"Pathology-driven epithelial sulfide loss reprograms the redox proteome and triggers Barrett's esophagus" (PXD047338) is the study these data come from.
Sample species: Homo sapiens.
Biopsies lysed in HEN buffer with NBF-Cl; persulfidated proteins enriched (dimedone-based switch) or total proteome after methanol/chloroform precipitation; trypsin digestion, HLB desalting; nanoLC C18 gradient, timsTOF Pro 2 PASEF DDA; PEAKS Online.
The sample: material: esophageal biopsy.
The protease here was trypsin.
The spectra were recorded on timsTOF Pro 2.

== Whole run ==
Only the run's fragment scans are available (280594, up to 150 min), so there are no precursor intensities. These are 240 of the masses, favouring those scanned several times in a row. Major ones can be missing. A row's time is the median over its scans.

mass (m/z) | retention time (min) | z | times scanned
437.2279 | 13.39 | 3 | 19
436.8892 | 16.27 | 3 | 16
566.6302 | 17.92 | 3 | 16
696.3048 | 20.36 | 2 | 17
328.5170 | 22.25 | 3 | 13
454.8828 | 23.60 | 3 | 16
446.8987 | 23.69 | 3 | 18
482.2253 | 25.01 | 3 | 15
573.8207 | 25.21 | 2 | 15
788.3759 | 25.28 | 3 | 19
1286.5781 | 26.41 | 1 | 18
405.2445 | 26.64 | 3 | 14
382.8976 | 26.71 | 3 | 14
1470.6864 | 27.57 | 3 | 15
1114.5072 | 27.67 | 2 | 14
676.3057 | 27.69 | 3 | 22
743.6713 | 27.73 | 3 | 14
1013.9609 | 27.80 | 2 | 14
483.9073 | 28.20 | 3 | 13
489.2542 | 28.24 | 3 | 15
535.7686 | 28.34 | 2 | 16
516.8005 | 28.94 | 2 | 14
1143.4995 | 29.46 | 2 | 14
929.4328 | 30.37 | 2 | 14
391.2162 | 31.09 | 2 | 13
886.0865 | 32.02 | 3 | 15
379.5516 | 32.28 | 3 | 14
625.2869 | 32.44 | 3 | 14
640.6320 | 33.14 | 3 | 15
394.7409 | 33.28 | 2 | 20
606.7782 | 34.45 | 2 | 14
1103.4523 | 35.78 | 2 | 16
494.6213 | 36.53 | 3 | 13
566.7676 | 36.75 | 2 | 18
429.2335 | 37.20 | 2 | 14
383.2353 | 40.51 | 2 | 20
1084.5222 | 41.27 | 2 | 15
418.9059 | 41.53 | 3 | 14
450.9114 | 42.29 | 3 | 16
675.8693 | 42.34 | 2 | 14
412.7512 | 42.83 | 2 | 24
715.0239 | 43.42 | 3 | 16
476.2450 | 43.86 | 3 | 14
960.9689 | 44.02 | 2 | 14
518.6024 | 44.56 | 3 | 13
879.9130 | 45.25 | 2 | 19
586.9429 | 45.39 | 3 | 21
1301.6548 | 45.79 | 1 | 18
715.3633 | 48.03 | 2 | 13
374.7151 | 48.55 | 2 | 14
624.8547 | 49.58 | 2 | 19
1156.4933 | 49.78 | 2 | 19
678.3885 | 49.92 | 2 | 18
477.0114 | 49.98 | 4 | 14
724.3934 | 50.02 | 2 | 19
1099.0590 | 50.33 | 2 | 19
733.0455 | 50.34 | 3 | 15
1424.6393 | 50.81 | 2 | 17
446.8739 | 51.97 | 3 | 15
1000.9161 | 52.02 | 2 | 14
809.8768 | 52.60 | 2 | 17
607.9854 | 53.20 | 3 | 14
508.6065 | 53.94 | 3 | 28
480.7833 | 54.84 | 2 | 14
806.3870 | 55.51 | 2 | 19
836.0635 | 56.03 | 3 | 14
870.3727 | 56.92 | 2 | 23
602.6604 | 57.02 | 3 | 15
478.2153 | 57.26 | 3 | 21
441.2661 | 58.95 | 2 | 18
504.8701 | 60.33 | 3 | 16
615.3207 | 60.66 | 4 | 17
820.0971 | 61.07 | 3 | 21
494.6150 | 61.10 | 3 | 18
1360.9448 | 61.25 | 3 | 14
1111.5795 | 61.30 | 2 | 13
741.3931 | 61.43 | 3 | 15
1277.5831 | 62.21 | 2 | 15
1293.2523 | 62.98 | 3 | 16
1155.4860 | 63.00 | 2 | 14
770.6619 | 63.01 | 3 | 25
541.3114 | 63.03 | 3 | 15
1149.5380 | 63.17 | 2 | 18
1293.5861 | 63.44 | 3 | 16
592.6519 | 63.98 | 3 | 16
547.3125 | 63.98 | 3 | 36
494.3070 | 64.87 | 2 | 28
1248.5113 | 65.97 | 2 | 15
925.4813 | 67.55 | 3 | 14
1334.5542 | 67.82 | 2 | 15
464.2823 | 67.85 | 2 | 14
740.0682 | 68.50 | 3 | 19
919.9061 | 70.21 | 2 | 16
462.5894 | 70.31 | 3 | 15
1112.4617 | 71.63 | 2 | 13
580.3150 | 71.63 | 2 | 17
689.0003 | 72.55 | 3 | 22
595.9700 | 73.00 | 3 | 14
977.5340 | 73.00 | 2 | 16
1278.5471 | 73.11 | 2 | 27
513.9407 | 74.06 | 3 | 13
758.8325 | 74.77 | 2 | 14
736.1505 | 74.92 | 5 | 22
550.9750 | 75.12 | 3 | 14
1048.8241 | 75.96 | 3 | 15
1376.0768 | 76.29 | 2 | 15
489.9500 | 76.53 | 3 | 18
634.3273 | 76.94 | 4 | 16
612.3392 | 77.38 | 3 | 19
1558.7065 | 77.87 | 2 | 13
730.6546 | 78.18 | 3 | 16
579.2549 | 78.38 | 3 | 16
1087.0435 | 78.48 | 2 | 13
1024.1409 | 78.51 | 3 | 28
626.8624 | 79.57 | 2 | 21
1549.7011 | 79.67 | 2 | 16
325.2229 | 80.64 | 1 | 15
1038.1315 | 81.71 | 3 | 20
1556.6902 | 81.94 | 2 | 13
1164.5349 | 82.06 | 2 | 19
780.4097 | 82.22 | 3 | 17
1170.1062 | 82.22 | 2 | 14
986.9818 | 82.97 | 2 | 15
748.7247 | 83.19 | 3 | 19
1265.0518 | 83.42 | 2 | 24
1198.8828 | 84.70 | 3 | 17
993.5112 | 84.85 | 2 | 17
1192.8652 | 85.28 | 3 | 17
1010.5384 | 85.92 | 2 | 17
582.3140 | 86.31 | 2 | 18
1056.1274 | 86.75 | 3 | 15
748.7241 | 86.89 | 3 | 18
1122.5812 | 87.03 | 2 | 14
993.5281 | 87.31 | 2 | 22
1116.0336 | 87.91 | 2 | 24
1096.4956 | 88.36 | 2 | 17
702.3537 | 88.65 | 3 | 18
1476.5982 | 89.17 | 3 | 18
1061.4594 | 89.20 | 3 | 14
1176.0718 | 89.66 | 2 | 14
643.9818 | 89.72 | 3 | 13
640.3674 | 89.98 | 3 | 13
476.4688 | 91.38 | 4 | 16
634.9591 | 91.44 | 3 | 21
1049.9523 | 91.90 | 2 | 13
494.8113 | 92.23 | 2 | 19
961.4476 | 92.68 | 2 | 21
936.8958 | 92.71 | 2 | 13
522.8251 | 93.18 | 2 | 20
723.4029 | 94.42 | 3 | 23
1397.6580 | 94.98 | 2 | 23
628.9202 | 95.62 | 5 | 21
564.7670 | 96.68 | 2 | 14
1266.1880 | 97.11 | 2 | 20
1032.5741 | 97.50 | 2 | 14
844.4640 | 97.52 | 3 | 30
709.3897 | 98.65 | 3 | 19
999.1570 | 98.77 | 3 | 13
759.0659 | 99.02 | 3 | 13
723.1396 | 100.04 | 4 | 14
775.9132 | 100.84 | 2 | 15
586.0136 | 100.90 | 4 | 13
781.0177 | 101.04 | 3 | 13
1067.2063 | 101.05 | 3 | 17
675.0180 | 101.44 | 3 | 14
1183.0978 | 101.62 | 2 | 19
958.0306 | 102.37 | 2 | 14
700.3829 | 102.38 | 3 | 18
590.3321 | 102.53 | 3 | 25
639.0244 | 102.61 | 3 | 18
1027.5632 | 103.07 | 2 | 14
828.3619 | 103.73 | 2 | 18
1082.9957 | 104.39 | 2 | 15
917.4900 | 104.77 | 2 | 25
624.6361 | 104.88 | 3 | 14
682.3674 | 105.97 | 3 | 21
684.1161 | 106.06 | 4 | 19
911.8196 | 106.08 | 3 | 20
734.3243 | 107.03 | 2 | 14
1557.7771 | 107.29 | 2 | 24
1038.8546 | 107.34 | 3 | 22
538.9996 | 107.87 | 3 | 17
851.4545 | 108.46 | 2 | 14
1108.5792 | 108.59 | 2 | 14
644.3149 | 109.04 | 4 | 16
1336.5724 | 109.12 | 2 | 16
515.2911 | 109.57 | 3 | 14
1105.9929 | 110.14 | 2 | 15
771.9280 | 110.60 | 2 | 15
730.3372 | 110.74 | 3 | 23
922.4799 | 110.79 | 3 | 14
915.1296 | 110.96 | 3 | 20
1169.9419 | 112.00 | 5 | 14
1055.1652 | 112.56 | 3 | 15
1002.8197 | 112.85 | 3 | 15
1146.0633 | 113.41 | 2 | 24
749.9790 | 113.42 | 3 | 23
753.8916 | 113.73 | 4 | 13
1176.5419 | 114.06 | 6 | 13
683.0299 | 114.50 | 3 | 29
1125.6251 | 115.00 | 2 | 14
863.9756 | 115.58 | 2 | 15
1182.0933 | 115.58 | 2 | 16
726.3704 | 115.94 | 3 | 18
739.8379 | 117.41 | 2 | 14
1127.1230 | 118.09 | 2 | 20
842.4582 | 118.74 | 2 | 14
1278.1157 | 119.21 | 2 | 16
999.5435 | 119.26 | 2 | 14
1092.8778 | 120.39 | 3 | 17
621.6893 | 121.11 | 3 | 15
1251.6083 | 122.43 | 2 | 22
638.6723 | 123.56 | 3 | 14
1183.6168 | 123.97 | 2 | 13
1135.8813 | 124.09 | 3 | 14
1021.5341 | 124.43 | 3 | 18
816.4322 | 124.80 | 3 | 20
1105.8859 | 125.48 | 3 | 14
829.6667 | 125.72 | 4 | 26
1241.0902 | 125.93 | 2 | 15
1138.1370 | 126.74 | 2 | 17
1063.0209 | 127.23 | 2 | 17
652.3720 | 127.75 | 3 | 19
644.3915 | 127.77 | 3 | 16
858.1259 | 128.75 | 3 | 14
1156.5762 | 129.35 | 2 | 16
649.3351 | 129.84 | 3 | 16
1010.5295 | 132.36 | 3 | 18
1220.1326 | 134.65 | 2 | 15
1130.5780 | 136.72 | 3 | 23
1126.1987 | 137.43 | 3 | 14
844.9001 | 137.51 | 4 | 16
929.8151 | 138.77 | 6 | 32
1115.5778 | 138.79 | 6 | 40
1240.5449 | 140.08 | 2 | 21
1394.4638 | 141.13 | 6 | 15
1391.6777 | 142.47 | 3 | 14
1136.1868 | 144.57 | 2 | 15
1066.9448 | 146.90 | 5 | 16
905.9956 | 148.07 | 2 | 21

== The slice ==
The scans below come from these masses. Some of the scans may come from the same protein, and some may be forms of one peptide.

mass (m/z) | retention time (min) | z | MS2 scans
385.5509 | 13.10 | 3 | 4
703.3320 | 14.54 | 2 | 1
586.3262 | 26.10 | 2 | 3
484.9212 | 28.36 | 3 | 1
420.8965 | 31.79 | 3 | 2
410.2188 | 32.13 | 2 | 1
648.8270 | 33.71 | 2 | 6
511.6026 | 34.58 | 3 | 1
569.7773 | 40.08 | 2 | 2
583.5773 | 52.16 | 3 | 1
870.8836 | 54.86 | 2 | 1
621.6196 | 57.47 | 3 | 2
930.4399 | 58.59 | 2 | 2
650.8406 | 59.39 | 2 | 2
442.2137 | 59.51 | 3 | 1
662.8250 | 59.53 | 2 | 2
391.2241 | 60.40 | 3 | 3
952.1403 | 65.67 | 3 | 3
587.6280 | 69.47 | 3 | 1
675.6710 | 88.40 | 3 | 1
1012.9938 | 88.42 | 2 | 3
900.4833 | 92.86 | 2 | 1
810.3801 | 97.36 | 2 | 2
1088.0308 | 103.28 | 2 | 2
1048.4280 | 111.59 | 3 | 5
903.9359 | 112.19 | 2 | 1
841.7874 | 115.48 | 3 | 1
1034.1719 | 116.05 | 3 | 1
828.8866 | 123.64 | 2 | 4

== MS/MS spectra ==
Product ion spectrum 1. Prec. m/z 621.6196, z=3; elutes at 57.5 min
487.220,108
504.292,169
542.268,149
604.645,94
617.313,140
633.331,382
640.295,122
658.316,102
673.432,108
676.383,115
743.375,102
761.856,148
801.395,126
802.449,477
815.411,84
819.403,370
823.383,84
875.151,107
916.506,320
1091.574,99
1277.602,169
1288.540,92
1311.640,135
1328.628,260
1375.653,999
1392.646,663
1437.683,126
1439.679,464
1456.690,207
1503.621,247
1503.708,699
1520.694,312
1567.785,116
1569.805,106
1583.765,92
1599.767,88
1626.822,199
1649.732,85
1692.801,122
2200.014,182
What each peak is: no assignments
Best hit: no confident match

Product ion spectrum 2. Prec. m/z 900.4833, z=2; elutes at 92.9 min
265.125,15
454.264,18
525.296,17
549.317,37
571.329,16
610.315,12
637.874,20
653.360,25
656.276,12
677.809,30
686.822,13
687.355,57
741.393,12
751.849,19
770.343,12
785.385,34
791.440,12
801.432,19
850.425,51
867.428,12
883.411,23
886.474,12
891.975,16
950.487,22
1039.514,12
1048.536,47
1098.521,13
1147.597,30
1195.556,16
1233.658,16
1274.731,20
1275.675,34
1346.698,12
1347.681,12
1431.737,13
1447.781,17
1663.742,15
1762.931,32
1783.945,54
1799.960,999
What each peak is: y4 549.317 | y6 +LE 791.440 | y8 +EQ 1048.536 | y9 +V 1147.597 | y10 +Q 1275.675 | y11 +A 1346.698 | y12 +T 1447.781 | b4 454.264 | b5 +A 525.296 | b6 +Q 653.360 | b11-H2O 1233.658 | precursor-NH3++ 891.975 | precursor 1799.960
Best hit: [-17.0265]-QKLTAQVEQLEVFQR - firm, 99%

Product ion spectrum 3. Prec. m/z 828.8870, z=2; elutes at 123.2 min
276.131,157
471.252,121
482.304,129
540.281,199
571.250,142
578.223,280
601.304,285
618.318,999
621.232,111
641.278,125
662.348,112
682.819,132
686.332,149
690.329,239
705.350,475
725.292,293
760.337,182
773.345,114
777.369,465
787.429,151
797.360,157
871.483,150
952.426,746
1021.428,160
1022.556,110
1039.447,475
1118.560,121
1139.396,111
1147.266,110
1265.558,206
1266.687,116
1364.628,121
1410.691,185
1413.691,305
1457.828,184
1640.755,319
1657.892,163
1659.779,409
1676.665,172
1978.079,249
What each peak is: y6 618.318 | y7 +S 705.350 | b5 578.223 | b6 +F 725.292 | b8 +NI 952.426 | b9 +S 1039.447 | y2-H2O 276.131 | b9-H2O 1021.428
Best hit: FDPAM[+15.9949]FNISPGAVQF - good, 90%

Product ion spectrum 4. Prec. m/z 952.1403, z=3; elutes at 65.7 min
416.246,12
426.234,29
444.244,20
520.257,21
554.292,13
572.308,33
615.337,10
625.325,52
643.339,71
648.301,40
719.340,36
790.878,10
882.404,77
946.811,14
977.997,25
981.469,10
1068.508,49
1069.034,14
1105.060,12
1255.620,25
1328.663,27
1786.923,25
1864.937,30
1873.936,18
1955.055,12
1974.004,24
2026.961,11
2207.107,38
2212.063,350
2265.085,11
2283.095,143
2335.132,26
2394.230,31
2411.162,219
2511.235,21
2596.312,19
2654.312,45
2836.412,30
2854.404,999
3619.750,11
What each peak is: y6 520.257 | y8 +GA 648.301 | y9 +A 719.340 | y10 +Y 882.404 | y11 +V 981.469 | y12 +S 1068.508 | y18++ 790.878 | y21 +GAR 1864.937 | y24 +PSY 2212.063 | y25 +A 2283.095 | y26 +Q 2411.162 | y27++ +V 1255.620 | y29 +GS 2654.312 | b5 444.244 | b6 +Q 572.308 | b7 +A 643.339 | b19 1786.923 | b20 +S 1873.936 | b23 +VYA 2207.107 | b25 +GA 2335.132 | y25-H2O 2265.085 | b5-H2O 426.234 | b6-H2O 554.292 | b7-H2O 625.325 | b21-H2O++ 977.997 | a5 416.246 | precursor 2854.404
Best hit: SLGSVQAPSYGARPVSSAASVYAGAGGSGSR - good, 90%

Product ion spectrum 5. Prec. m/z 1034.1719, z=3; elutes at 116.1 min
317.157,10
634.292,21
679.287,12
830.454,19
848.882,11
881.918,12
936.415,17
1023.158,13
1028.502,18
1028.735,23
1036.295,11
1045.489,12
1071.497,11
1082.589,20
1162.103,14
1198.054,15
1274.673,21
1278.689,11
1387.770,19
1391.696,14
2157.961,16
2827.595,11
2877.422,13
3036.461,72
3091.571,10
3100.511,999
What each peak is: y7 830.454 | y11 1274.673 | y12 +I 1387.770 | b7 634.292 | b11 936.415 | b24 2157.961 | precursor-NH3+++ 1028.502 | precursor 3100.511
Best hit: APGFGGFGSSAVSGGSTAAM[+15.9949]ITETIIETDKPK - tentative, 60%

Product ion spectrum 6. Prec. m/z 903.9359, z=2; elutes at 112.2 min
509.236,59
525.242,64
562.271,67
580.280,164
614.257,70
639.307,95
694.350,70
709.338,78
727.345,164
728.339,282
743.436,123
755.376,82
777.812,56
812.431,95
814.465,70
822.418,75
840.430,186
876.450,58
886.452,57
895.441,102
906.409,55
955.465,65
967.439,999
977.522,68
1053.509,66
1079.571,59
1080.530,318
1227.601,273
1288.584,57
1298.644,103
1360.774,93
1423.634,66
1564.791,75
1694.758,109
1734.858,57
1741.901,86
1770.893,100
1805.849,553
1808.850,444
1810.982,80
What each peak is: y7 755.376 | y9 +PD 967.439 | y10 +L 1080.530 | y11 +F 1227.601 | y12 +A 1298.644 | b4 509.236 | b5 +A 580.280 | b6 +F 727.345 | b7 +L 840.430 | b5-H2O 562.271 | b6-H2O 709.338 | b7-H2O 822.418 | a7 812.431 | precursor-NH3++ 895.441
Best hit: LM[+15.9949]FTAFLPDSTGSFTR - good, 90%

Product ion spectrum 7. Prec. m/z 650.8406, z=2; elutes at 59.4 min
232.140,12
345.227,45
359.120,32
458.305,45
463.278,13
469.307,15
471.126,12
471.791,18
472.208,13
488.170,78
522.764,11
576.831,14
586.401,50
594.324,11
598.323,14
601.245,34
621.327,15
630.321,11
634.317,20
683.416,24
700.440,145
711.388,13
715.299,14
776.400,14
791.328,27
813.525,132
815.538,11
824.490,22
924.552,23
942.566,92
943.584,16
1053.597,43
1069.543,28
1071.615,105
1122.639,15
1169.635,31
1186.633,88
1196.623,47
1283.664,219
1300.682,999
What each peak is: y2 +GR 232.140 | y3 +L 345.227 | y4 +L 458.305 | y5 +K 586.401 | y6 +N 700.440 | y7 +L 813.525 | y8 +E 942.566 | y8++ 471.791 | y9 +E 1071.615 | y10 +D 1186.633 | b3 +NDE 359.120 | b4 +E 488.170 | b5 +L 601.245 | b6 +N 715.299 | b9 +KLL 1069.543 | y6-NH3 683.416 | y8-H2O 924.552 | y8-NH3++ 463.278 | y9-H2O 1053.597 | y10-NH3 1169.635 | precursor 1300.682
Best hit: NDEELNKLLGR - firm, 99%

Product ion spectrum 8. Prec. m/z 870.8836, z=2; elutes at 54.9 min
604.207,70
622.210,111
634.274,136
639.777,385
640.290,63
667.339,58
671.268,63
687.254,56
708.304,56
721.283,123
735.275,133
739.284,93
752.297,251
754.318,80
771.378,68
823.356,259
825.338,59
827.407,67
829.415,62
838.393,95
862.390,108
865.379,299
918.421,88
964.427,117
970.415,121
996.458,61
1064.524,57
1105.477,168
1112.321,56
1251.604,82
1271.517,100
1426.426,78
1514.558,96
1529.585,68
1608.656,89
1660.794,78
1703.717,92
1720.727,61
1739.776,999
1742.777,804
What each peak is: y7 823.356 | y8 +F 970.415 | y11 +GED 1271.517 | b8 918.421 | y6-H2O 708.304 | b7-NH3 754.318 | precursor-NH3++ 862.390
Best hit: ILDQGEDFPASEM[+31.9898]TR - speculative, 35%

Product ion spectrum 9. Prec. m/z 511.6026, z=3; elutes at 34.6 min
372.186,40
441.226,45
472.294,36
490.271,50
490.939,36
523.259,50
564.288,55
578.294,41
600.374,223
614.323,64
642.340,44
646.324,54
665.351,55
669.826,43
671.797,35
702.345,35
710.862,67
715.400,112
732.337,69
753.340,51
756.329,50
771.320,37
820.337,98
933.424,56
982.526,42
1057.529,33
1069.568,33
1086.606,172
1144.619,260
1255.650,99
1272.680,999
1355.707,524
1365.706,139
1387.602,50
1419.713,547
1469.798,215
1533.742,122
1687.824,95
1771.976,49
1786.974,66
What each peak is: y5 600.374 | y6 +D 715.400 | y9 +SQR 1086.606 | y10 +W 1272.680 | y11 +M[+15.9949] 1419.713 | b7 933.424 | y8-NH3 982.526 | y9-NH3 1069.568 | y10-NH3 1255.650 | y11-CH4SO 1355.707 | precursor-CH4SO+++ 490.271
Best hit: IM[+15.9949]WSQRDPSLRK - good, 90%

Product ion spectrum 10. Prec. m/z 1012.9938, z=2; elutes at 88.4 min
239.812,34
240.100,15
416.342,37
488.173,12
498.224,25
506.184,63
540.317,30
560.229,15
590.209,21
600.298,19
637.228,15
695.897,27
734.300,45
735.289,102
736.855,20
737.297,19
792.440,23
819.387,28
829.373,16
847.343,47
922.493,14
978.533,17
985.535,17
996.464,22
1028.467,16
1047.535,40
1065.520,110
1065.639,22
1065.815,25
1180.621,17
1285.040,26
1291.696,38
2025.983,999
What each peak is: y6 792.440 | y9 +SGE 1065.520 | y11 +LI 1291.696 | y12++ +V 695.897 | b5 506.184 | b7 +EV 734.300 | y9-H2O 1047.535 | b5-H2O 488.173 | b8-H2O 829.373
Best hit: FDGGEEVLISGEFNDLRK - good, 90%

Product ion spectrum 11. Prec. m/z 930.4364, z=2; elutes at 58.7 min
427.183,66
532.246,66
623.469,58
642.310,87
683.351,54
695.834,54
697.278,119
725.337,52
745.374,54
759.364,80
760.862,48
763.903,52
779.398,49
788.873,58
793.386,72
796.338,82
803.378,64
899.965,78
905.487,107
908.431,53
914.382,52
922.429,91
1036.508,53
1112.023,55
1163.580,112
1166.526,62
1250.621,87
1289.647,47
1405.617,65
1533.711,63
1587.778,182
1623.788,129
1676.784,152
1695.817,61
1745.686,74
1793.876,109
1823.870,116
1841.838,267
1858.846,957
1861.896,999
What each peak is: y8 697.278 | y9 +V 796.338 | b13 1163.580 | b14 +S 1250.621 | b19 1623.788 | b8-NH3 745.374 | b15-H2O 1289.647 | b19-H2O++ 803.378 | b20-H2O 1676.784
Best hit: KAPGFGGFGSSAVSGGSTAAM[+15.9949] - tentative, 60%

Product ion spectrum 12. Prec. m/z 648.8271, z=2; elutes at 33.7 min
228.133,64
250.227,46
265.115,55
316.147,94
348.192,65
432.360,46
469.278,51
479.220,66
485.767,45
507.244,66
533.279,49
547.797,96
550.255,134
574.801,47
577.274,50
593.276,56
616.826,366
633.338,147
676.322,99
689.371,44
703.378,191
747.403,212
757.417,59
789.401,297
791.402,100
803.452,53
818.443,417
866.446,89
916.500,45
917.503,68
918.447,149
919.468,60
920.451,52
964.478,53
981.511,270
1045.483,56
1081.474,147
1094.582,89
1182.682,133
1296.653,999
What each peak is: y6 747.403 | y7 +A 818.443 | y8 +Y 981.511 | y9 +L 1094.582 | y9++ 547.797 | b3 +SDL 316.147 | b4 +Y 479.220 | b5 +A 550.255 | y8-CH4SO 917.503 | y8-NH3 964.478 | precursor-CH4SO++ 616.826 | precursor 1296.653 | internal LYA 348.192
Best hit: SDLYAVEM[+15.9949]KKP - good, 90%

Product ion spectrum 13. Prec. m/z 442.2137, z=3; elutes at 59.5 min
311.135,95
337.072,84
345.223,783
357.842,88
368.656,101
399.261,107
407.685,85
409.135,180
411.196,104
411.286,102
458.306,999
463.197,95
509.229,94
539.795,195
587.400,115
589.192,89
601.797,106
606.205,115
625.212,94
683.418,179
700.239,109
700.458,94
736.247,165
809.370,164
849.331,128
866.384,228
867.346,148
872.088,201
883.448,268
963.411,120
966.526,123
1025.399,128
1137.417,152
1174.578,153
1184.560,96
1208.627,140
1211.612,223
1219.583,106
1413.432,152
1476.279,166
What each peak is: no assignments
Best hit: not identified

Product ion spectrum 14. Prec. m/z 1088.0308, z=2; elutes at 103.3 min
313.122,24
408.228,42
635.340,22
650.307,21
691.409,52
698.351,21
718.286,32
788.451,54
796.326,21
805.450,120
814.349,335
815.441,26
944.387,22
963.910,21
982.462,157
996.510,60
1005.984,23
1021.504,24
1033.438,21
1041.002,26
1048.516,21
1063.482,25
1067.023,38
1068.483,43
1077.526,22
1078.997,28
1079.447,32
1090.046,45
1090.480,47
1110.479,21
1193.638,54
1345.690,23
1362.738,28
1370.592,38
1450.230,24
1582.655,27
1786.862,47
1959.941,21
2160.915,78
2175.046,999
What each peak is: y2 +FM[+15.9949] 313.122 | y7 814.349 | y10 +QPA 1110.479 | y12 +PY 1370.592 | b7 691.409 | b8 +N 805.450 | b11 +PYQ 1193.638 | y7-H2O 796.326 | precursor 2175.046
Best hit: AVPNPVINPYQPAPPSGYFM[+15.9949] - fair, 75%; or AVPNPVINPYQPAP[+15.9949]PSGYFM - speculative, 5%; or AVPNPVINPYQPAPP[+15.9949]SGYFM - speculative, 5%

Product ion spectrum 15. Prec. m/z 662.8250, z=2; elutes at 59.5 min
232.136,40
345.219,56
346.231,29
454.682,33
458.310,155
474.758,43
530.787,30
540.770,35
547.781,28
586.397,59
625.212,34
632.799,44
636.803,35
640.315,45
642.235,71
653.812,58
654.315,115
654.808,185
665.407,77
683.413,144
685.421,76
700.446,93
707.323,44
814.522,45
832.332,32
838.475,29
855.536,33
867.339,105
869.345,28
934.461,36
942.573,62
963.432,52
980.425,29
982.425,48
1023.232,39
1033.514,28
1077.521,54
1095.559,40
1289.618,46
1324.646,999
Against scan 7, this peptide measures about 23.97 Da heavier. Recurring here: scan 7's y2, y3, y4, y5, y6 and y8. Shifted by that mass: scan 7's b5 to 625.212, y9 to 1095.559.
What each peak is: y2 +GR 232.136 | y3 +L 345.219 | y4 +L 458.310 | y5 +K 586.397 | y6 +N 700.446 | y8 +EL 942.573 | y9 +E[+23.9581] 1095.559 | b5 625.212 | b7 +NK 867.339 | b8 +L 980.425 | y6-NH3 683.413 | precursor-H2O++ 653.812 | precursor-NH3++ 654.315 | precursor 1324.646
Best hit: NDEELNKLLGR with an aluminium ion in place of three protons (+23.958 Da) (unlocalised) - good, 90%

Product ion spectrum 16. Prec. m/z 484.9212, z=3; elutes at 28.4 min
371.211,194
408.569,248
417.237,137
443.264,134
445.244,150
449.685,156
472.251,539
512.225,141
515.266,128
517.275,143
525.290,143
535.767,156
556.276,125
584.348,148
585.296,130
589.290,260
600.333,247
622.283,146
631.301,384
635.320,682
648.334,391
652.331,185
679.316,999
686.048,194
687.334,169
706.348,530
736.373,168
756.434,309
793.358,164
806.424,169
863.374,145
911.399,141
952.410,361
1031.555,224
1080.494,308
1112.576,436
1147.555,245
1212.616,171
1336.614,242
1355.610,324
Against scan 12, this peptide measures about 156.10 Da heavier. Shifted by that mass: scan 12's b3 to 472.251 (b4 here), b4 to 635.320 (b5 here), b5 to 706.348 (b6 here).
What each peak is: y5 648.334 | b4 472.251 | b5 +Y 635.320 | b6 +A 706.348 | y5-NH3 631.301
Best hit: RSDLYAVEM[+15.9949]KKP - good, 90%

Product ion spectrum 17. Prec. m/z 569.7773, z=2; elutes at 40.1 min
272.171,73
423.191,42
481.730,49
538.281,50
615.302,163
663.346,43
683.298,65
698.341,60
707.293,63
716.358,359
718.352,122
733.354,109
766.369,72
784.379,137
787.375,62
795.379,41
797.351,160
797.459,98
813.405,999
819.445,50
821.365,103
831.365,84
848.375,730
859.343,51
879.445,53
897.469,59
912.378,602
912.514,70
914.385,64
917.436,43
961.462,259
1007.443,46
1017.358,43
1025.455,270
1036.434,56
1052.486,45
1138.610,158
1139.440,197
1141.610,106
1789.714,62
What each peak is: y3 +EM[+15.9949]K 423.191 | y5 +LM[+15.9949] 683.298 | y6 +N 797.351 | y7 +D 912.378 | y8 +L 1025.455 | b6 716.358 | y6-CH4SO 733.354 | y7-CH4SO 848.375 | y8-CH4SO 961.462 | y8-H2O 1007.443 | b6-H2O 698.341
Best hit: ILDNLM[+15.9949]EM[+15.9949]K - firm, 99%

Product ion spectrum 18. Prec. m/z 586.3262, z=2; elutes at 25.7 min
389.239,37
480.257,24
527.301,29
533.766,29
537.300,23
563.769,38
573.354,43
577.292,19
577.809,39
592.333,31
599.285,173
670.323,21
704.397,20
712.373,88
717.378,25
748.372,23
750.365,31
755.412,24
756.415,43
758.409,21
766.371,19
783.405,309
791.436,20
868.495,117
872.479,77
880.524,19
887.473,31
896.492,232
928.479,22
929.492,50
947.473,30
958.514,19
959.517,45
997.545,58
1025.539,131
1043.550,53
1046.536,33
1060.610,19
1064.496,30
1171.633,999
What each peak is: y3 +LEK 389.239 | y5 +LA 573.354 | y8 +QAD 887.473 | y9 +A 958.514 | b6 599.285 | b7 +L 712.373 | b8 +A 783.405 | b9 +L 896.492 | b10 +E 1025.539 | b8-NH3 766.371 | a8 755.412 | a9 868.495 | precursor-NH3++ 577.809 | precursor 1171.633
Best hit: GRAQADLALEK - firm, 99%

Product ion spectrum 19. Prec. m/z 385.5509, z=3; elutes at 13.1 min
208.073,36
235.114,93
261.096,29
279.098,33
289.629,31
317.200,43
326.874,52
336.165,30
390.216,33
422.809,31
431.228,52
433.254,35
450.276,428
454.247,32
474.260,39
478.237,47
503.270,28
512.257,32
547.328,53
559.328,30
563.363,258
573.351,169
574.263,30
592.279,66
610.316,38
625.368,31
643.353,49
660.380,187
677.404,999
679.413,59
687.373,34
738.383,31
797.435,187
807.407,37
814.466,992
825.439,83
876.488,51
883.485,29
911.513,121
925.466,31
What each peak is: y3 +FKR 450.276 | y4 +I 563.363 | y5 +N 677.404 | y6 +H 814.466 | y7 +P 911.513 | b4 478.237 | b5 +N 592.279 | y3-NH3 433.254 | y5-NH3 660.380 | y6-NH3 797.435 | b5-H2O 574.263 | internal HNIF 512.257
Best hit: DKPHNIFKR - firm, 99%

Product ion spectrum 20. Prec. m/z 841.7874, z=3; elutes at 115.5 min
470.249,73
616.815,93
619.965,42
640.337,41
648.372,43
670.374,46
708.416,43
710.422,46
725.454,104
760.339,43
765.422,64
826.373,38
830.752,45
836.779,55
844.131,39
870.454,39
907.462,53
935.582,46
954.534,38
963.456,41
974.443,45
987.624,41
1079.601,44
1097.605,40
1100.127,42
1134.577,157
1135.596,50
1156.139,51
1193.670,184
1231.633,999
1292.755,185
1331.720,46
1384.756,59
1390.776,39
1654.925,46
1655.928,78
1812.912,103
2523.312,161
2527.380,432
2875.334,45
What each peak is: y9 1134.577 | y10 +P 1231.633 | b7 725.454 | b9 +PL 935.582 | b11 +EE 1193.670 | b12 +V 1292.755 | b7-NH3 708.416
Best hit: LKAELGIPLEEVPPEEINYLTR - tentative, 60%

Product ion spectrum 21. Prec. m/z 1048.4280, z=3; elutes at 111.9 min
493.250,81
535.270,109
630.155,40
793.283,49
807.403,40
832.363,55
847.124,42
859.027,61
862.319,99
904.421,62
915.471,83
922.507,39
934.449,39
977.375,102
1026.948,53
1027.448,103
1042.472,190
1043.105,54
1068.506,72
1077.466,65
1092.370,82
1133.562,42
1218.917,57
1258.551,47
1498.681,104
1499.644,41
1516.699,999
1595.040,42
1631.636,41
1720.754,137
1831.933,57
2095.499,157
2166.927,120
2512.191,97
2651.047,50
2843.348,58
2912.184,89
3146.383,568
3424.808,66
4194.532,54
What each peak is: y4 493.250 | y7 +TNV 807.403 | y10 +GGF 1068.506 | y15++ 832.363 | y16 +G 1720.754 | y20 2166.927 | b8 862.319 | b10 +DD 1092.370 | b25 2651.047 | b27 +NF 2912.184 | y14-H2O 1498.681 | y14-NH3 1499.644
Best hit: NGEEGM[+15.9949]DIDDPFSGFPMGM[+31.9898]GGFTNVNFGR - speculative, 30%; or NGEEGM[+15.9949]DIDDPFSGFPM[+31.9898]GMGGFTNVNFGR - speculative, 10%

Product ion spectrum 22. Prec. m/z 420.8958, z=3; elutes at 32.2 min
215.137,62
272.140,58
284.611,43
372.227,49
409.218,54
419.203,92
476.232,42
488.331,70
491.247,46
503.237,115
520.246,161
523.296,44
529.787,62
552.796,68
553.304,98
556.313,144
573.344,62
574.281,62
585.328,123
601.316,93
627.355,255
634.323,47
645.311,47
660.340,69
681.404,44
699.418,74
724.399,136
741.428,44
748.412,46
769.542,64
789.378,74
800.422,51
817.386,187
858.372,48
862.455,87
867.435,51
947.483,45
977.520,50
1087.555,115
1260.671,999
What each peak is: y4 573.344 | y6 +PA 741.428 | y9++ +DFT 552.796 | b2 +RD 272.140 | b3 +F 419.203 | b4 +T 520.246 | b7 +PAE 817.386 | y4-NH3 556.313 | y5-NH3 627.355 | y6-NH3 724.399 | y9-NH3 1087.555 | precursor 1260.671
Best hit: RDFTPAELRR - firm, 99%

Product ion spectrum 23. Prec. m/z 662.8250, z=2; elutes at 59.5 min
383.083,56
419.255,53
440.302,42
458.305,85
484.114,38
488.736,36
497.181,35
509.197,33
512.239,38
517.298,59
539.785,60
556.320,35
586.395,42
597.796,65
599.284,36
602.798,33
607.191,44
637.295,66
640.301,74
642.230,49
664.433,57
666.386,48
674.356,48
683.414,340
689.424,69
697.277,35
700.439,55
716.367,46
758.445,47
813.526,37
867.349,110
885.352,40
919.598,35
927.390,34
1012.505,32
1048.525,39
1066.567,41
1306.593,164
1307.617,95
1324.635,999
Same precursor as scan 15 and at about the same time. A modification may sit on another residue here, which would move the fragments between the two sites. Shared peaks include that scan's b7, y4, y5 and y6.
What each peak is: y4 458.305 | y5 +K 586.395 | y6 +N 700.439 | y7 +L 813.526 | b3 +ND[+23.9581]E 383.083 | b7 867.349 | y6-NH3 683.414 | b5-H2O 607.191 | precursor 1324.635
Best hit: NDEELNKLLGR, carrying an aluminium ion in place of three protons (+23.958 Da) at an undetermined site - good, 90%

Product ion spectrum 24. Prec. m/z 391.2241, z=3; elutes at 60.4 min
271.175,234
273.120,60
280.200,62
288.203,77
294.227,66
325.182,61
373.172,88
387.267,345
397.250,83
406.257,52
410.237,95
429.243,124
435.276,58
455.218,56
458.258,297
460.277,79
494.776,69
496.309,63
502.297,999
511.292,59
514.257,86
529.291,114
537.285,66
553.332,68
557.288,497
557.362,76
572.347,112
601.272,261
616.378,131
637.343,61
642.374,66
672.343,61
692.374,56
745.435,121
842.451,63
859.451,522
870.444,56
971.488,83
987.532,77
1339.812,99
What each peak is: y2 +LR 288.203 | y3 +V 387.267 | y4 +D 502.297 | y7 +DEI 859.451 | y8 +K 987.532 | b5 557.288 | y2-NH3 271.175 | b4-H2O 410.237 | a5 529.291 | internal KDE 373.172
Best hit: ALKDEIDVLR - firm, 99%

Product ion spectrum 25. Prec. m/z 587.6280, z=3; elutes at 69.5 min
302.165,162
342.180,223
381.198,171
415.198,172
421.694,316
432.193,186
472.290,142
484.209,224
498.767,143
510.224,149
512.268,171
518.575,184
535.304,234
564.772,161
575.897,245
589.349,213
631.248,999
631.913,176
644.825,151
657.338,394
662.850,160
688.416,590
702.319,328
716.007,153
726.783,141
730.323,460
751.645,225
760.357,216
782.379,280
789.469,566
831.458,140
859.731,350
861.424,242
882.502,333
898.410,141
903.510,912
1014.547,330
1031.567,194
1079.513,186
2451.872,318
What each peak is: y5 589.349 | y6 +V 688.416 | y7 +T 789.469 | y8 +N 903.510 | y9 +Q 1031.567 | b4 484.209 | b5 +M[+15.9949] 631.248 | b6 +V 730.323 | y9-NH3 1014.547 | a6 702.319
Best hit: RDPDM[+15.9949]VQNTVSELIK - firm, 98%

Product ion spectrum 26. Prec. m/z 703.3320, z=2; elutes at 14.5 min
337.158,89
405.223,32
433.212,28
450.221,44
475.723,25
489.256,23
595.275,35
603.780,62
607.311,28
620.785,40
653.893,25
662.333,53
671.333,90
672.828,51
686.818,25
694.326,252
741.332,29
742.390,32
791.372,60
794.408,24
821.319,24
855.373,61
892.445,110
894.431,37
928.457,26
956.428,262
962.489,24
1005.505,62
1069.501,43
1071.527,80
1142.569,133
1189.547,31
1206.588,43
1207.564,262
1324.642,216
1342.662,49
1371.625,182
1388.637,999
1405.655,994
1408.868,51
What each peak is: y3 +M[+15.9949]QR 450.221 | y5 +QY 741.332 | y6 +N 855.373 | y7 +T 956.428 | y8 +L 1069.501 | y9 +H 1206.588 | y9++ 603.780 | b3 +QAH 337.158 | y6-CH4SO 791.372 | y8-CH4SO 1005.505 | y9-CH4SO 1142.569 | y9-NH3 1189.547 | y9-NH3++ 595.275 | b4-NH3 433.212 | precursor-CH4SO++ 671.333 | precursor-H2O++ 694.326 | precursor 1405.655
Best hit: QAHLTNQYM[+15.9949]QR - firm, 99%

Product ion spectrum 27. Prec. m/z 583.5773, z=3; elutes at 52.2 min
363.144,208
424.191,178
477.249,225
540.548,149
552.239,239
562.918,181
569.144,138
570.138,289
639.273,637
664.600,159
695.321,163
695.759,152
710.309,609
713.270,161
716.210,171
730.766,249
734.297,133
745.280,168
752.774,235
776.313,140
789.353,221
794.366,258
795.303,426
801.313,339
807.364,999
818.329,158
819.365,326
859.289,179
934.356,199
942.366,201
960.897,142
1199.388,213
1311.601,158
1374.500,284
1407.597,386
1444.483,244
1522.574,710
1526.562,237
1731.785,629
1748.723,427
What each peak is: y4 552.239 | y5 +S 639.273 | y6 +A 710.309 | y7 +P 807.364 | y13 1522.574 | y14++ +L 818.329 | b7 795.303 | b8 +F 942.366 | y7-H2O 789.353 | y13-H2O++ 752.774 | precursor 1748.723
Best hit: ILDQGEDFPASEM[+15.9949]TR + an aluminium ion in place of three protons (+23.958 Da) (site open) - good, 90%

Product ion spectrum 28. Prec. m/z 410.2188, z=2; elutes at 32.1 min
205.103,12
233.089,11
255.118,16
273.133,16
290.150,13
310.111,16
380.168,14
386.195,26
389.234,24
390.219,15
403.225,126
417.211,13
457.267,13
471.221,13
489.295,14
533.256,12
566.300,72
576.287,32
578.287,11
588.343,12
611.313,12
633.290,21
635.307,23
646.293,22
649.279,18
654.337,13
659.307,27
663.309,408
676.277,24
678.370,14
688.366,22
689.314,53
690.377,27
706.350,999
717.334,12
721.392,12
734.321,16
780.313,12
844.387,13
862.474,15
What each peak is: y2 +DR 290.150 | y3 +L 403.225 | y4 +Y 566.300 | y5 +S[-18.0106] 635.307 | y6 +A 706.350 | b4 417.211 | y6-NH3 689.314 | internal S[-18.0106]Y 233.089
Best hit: LAS[-18.0106]YLDR - good, 90%

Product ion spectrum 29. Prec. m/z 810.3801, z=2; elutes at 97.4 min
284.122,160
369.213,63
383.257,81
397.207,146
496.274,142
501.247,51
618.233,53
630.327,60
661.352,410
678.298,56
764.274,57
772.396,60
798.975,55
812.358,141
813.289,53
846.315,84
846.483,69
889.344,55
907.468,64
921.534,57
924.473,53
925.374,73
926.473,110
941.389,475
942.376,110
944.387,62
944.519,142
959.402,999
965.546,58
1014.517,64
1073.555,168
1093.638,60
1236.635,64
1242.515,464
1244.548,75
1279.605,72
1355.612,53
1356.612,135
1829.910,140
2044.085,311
What each peak is: y6 661.352 | b6 618.233 | b8 +NN 846.315 | b9 +I 959.402 | b12 +PAD 1242.515 | b13 +I 1355.612 | b9-H2O 941.389 | b9-NH3 942.376 | internal PAD 284.122 | internal IPAD 397.207 | internal PADIV 496.274
Best hit: EGDQTSNNIPADIVF - good, 90%

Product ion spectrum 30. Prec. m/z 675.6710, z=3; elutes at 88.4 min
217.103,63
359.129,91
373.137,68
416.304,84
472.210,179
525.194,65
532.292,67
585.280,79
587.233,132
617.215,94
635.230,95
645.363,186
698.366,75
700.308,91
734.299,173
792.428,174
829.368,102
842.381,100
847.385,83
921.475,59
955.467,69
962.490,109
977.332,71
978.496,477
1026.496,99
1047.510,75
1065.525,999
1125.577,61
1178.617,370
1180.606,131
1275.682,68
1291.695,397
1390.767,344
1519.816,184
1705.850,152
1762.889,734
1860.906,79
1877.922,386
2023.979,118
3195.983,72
Same neutral mass as scan 10, at another charge and at about the same time. Recurring here: scan 10's b7, y6, y9 and y11.
What each peak is: y3 +LRK 416.304 | y5 +ND 645.363 | y6 +F 792.428 | y7 +E 921.475 | y8 +G 978.496 | y9 +S 1065.525 | y10 +I 1178.617 | y11 +L 1291.695 | y12 +V 1390.767 | y13 +E 1519.816 | y15 +GE 1705.850 | y16 +G 1762.889 | y17 +D 1877.922 | b6 635.230 | b7 +V 734.299 | b8 +L 847.385 | b10 +IS 1047.510 | b4-H2O 359.129 | b6-H2O 617.215 | b8-H2O 829.368 | b17-H2O 1860.906 | internal GGEE 373.137
Best hit: FDGGEEVLISGEFNDLRK - firm, 99%

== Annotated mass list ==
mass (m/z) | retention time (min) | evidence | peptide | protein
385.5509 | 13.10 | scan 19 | DKPHNIFKR | DNAJB1
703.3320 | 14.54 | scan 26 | QAHLTNQYM[+15.9949]QR | PABPC1
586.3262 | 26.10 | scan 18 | GRAQADLALEK | NUMA1
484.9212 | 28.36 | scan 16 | RSDLYAVEM[+15.9949]KKP | NIT2
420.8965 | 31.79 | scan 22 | RDFTPAELRR | PGRMC1
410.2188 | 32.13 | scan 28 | LAS[-18.0106]YLDR | KRT18 (or a close relative)
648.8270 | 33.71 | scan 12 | SDLYAVEM[+15.9949]KKP | NIT2
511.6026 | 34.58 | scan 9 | IM[+15.9949]WSQRDPSLRK | PABPC1 (or a close relative)
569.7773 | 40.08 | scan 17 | ILDNLM[+15.9949]EM[+15.9949]K | SCFD1
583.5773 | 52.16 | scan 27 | ILDQGEDFPASEM[+15.9949]TR with an aluminium ion in place of three protons (+23.958 Da); the site is not settled | ERP29
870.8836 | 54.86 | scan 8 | ILDQGEDFPASEM[+31.9898]TR (only a guess) | ERP29, if the peptide is right
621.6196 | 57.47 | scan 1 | unknown | -
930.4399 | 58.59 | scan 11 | KAPGFGGFGSSAVSGGSTAAM[+15.9949] (uncertain) | ARCN1, if the peptide is right
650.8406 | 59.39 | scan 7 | NDEELNKLLGR | H2AC4 (or a close relative)
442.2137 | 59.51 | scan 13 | unknown | -
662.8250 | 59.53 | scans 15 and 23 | NDEELNKLLGR, carrying an aluminium ion in place of three protons (+23.958 Da) at an undetermined site | H2AC4 (or a close relative)
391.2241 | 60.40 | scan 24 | ALKDEIDVLR | HOOK1
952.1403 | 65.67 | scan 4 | SLGSVQAPSYGARPVSSAASVYAGAGGSGSR | KRT18 (or a close relative)
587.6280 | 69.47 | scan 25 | RDPDM[+15.9949]VQNTVSELIK | DECR1
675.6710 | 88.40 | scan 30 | FDGGEEVLISGEFNDLRK | DECR1
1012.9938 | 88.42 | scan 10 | FDGGEEVLISGEFNDLRK | DECR1
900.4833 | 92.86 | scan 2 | [-17.0265]-QKLTAQVEQLEVFQR | NUMA1
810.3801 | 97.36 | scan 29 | EGDQTSNNIPADIVF | DNAJB1
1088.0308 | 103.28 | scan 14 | AVPNPVINPYQPAPPSGYFM[+15.9949] (site uncertain) | PABPC1
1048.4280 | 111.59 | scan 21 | NGEEGM[+15.9949]DIDDPFSGFPMGM[+31.9898]GGFTNVNFGR (only a guess) | DNAJB1, if the peptide is right
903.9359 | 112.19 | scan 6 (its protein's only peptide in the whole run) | LM[+15.9949]FTAFLPDSTGSFTR | NFKB1 (rests on one peptide)
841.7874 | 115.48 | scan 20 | LKAELGIPLEEVPPEEINYLTR (uncertain) | IDI1, if the peptide is right
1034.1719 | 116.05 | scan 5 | APGFGGFGSSAVSGGSTAAM[+15.9949]ITETIIETDKPK (uncertain) | ARCN1, if the peptide is right
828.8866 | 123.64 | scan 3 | FDPAM[+15.9949]FNISPGAVQF | NUDCD3

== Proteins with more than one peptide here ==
- Scans 2 and 18: 2 peptides of Nuclear mitotic apparatus protein 1 (NUMA1, Q14980). These scans cover residues 1014-1024 and 1531-1545 of its 2115 residues.
- Scans 4 and 28: 2 peptides of Keratin, type I cytoskeletal 18 (KRT18, P05783). These scans cover residues 15-45 and 91-97 of its 430 residues.
- Scans 9, 14 and 26: 3 peptides of Polyadenylate-binding protein 1 (PABPC1, P11940). These scans cover residues 84-95, 375-385 and 391-410 of its 636 residues. 1 of the peptides could also come from a close relative.
- Scans 10, 25 and 30: 2 peptides of 2,4-dienoyl-CoA reductase [(3E)-enoyl-CoA-producing], mitochondrial (DECR1, Q16698). These scans cover residues 119-133 and 299-316 of its 335 residues.
- Scans 12 and 16: 2 peptides of Omega-amidase NIT2 (NIT2, Q9NQR4). These scans cover residues 265-276 of its 276 residues.
- Scans 19 and 29: 2 peptides of DnaJ homolog subfamily B member 1 (DNAJB1, P25685). These scans cover residues 223-237 and 241-249 of its 340 residues. Scan 21 may belong here too.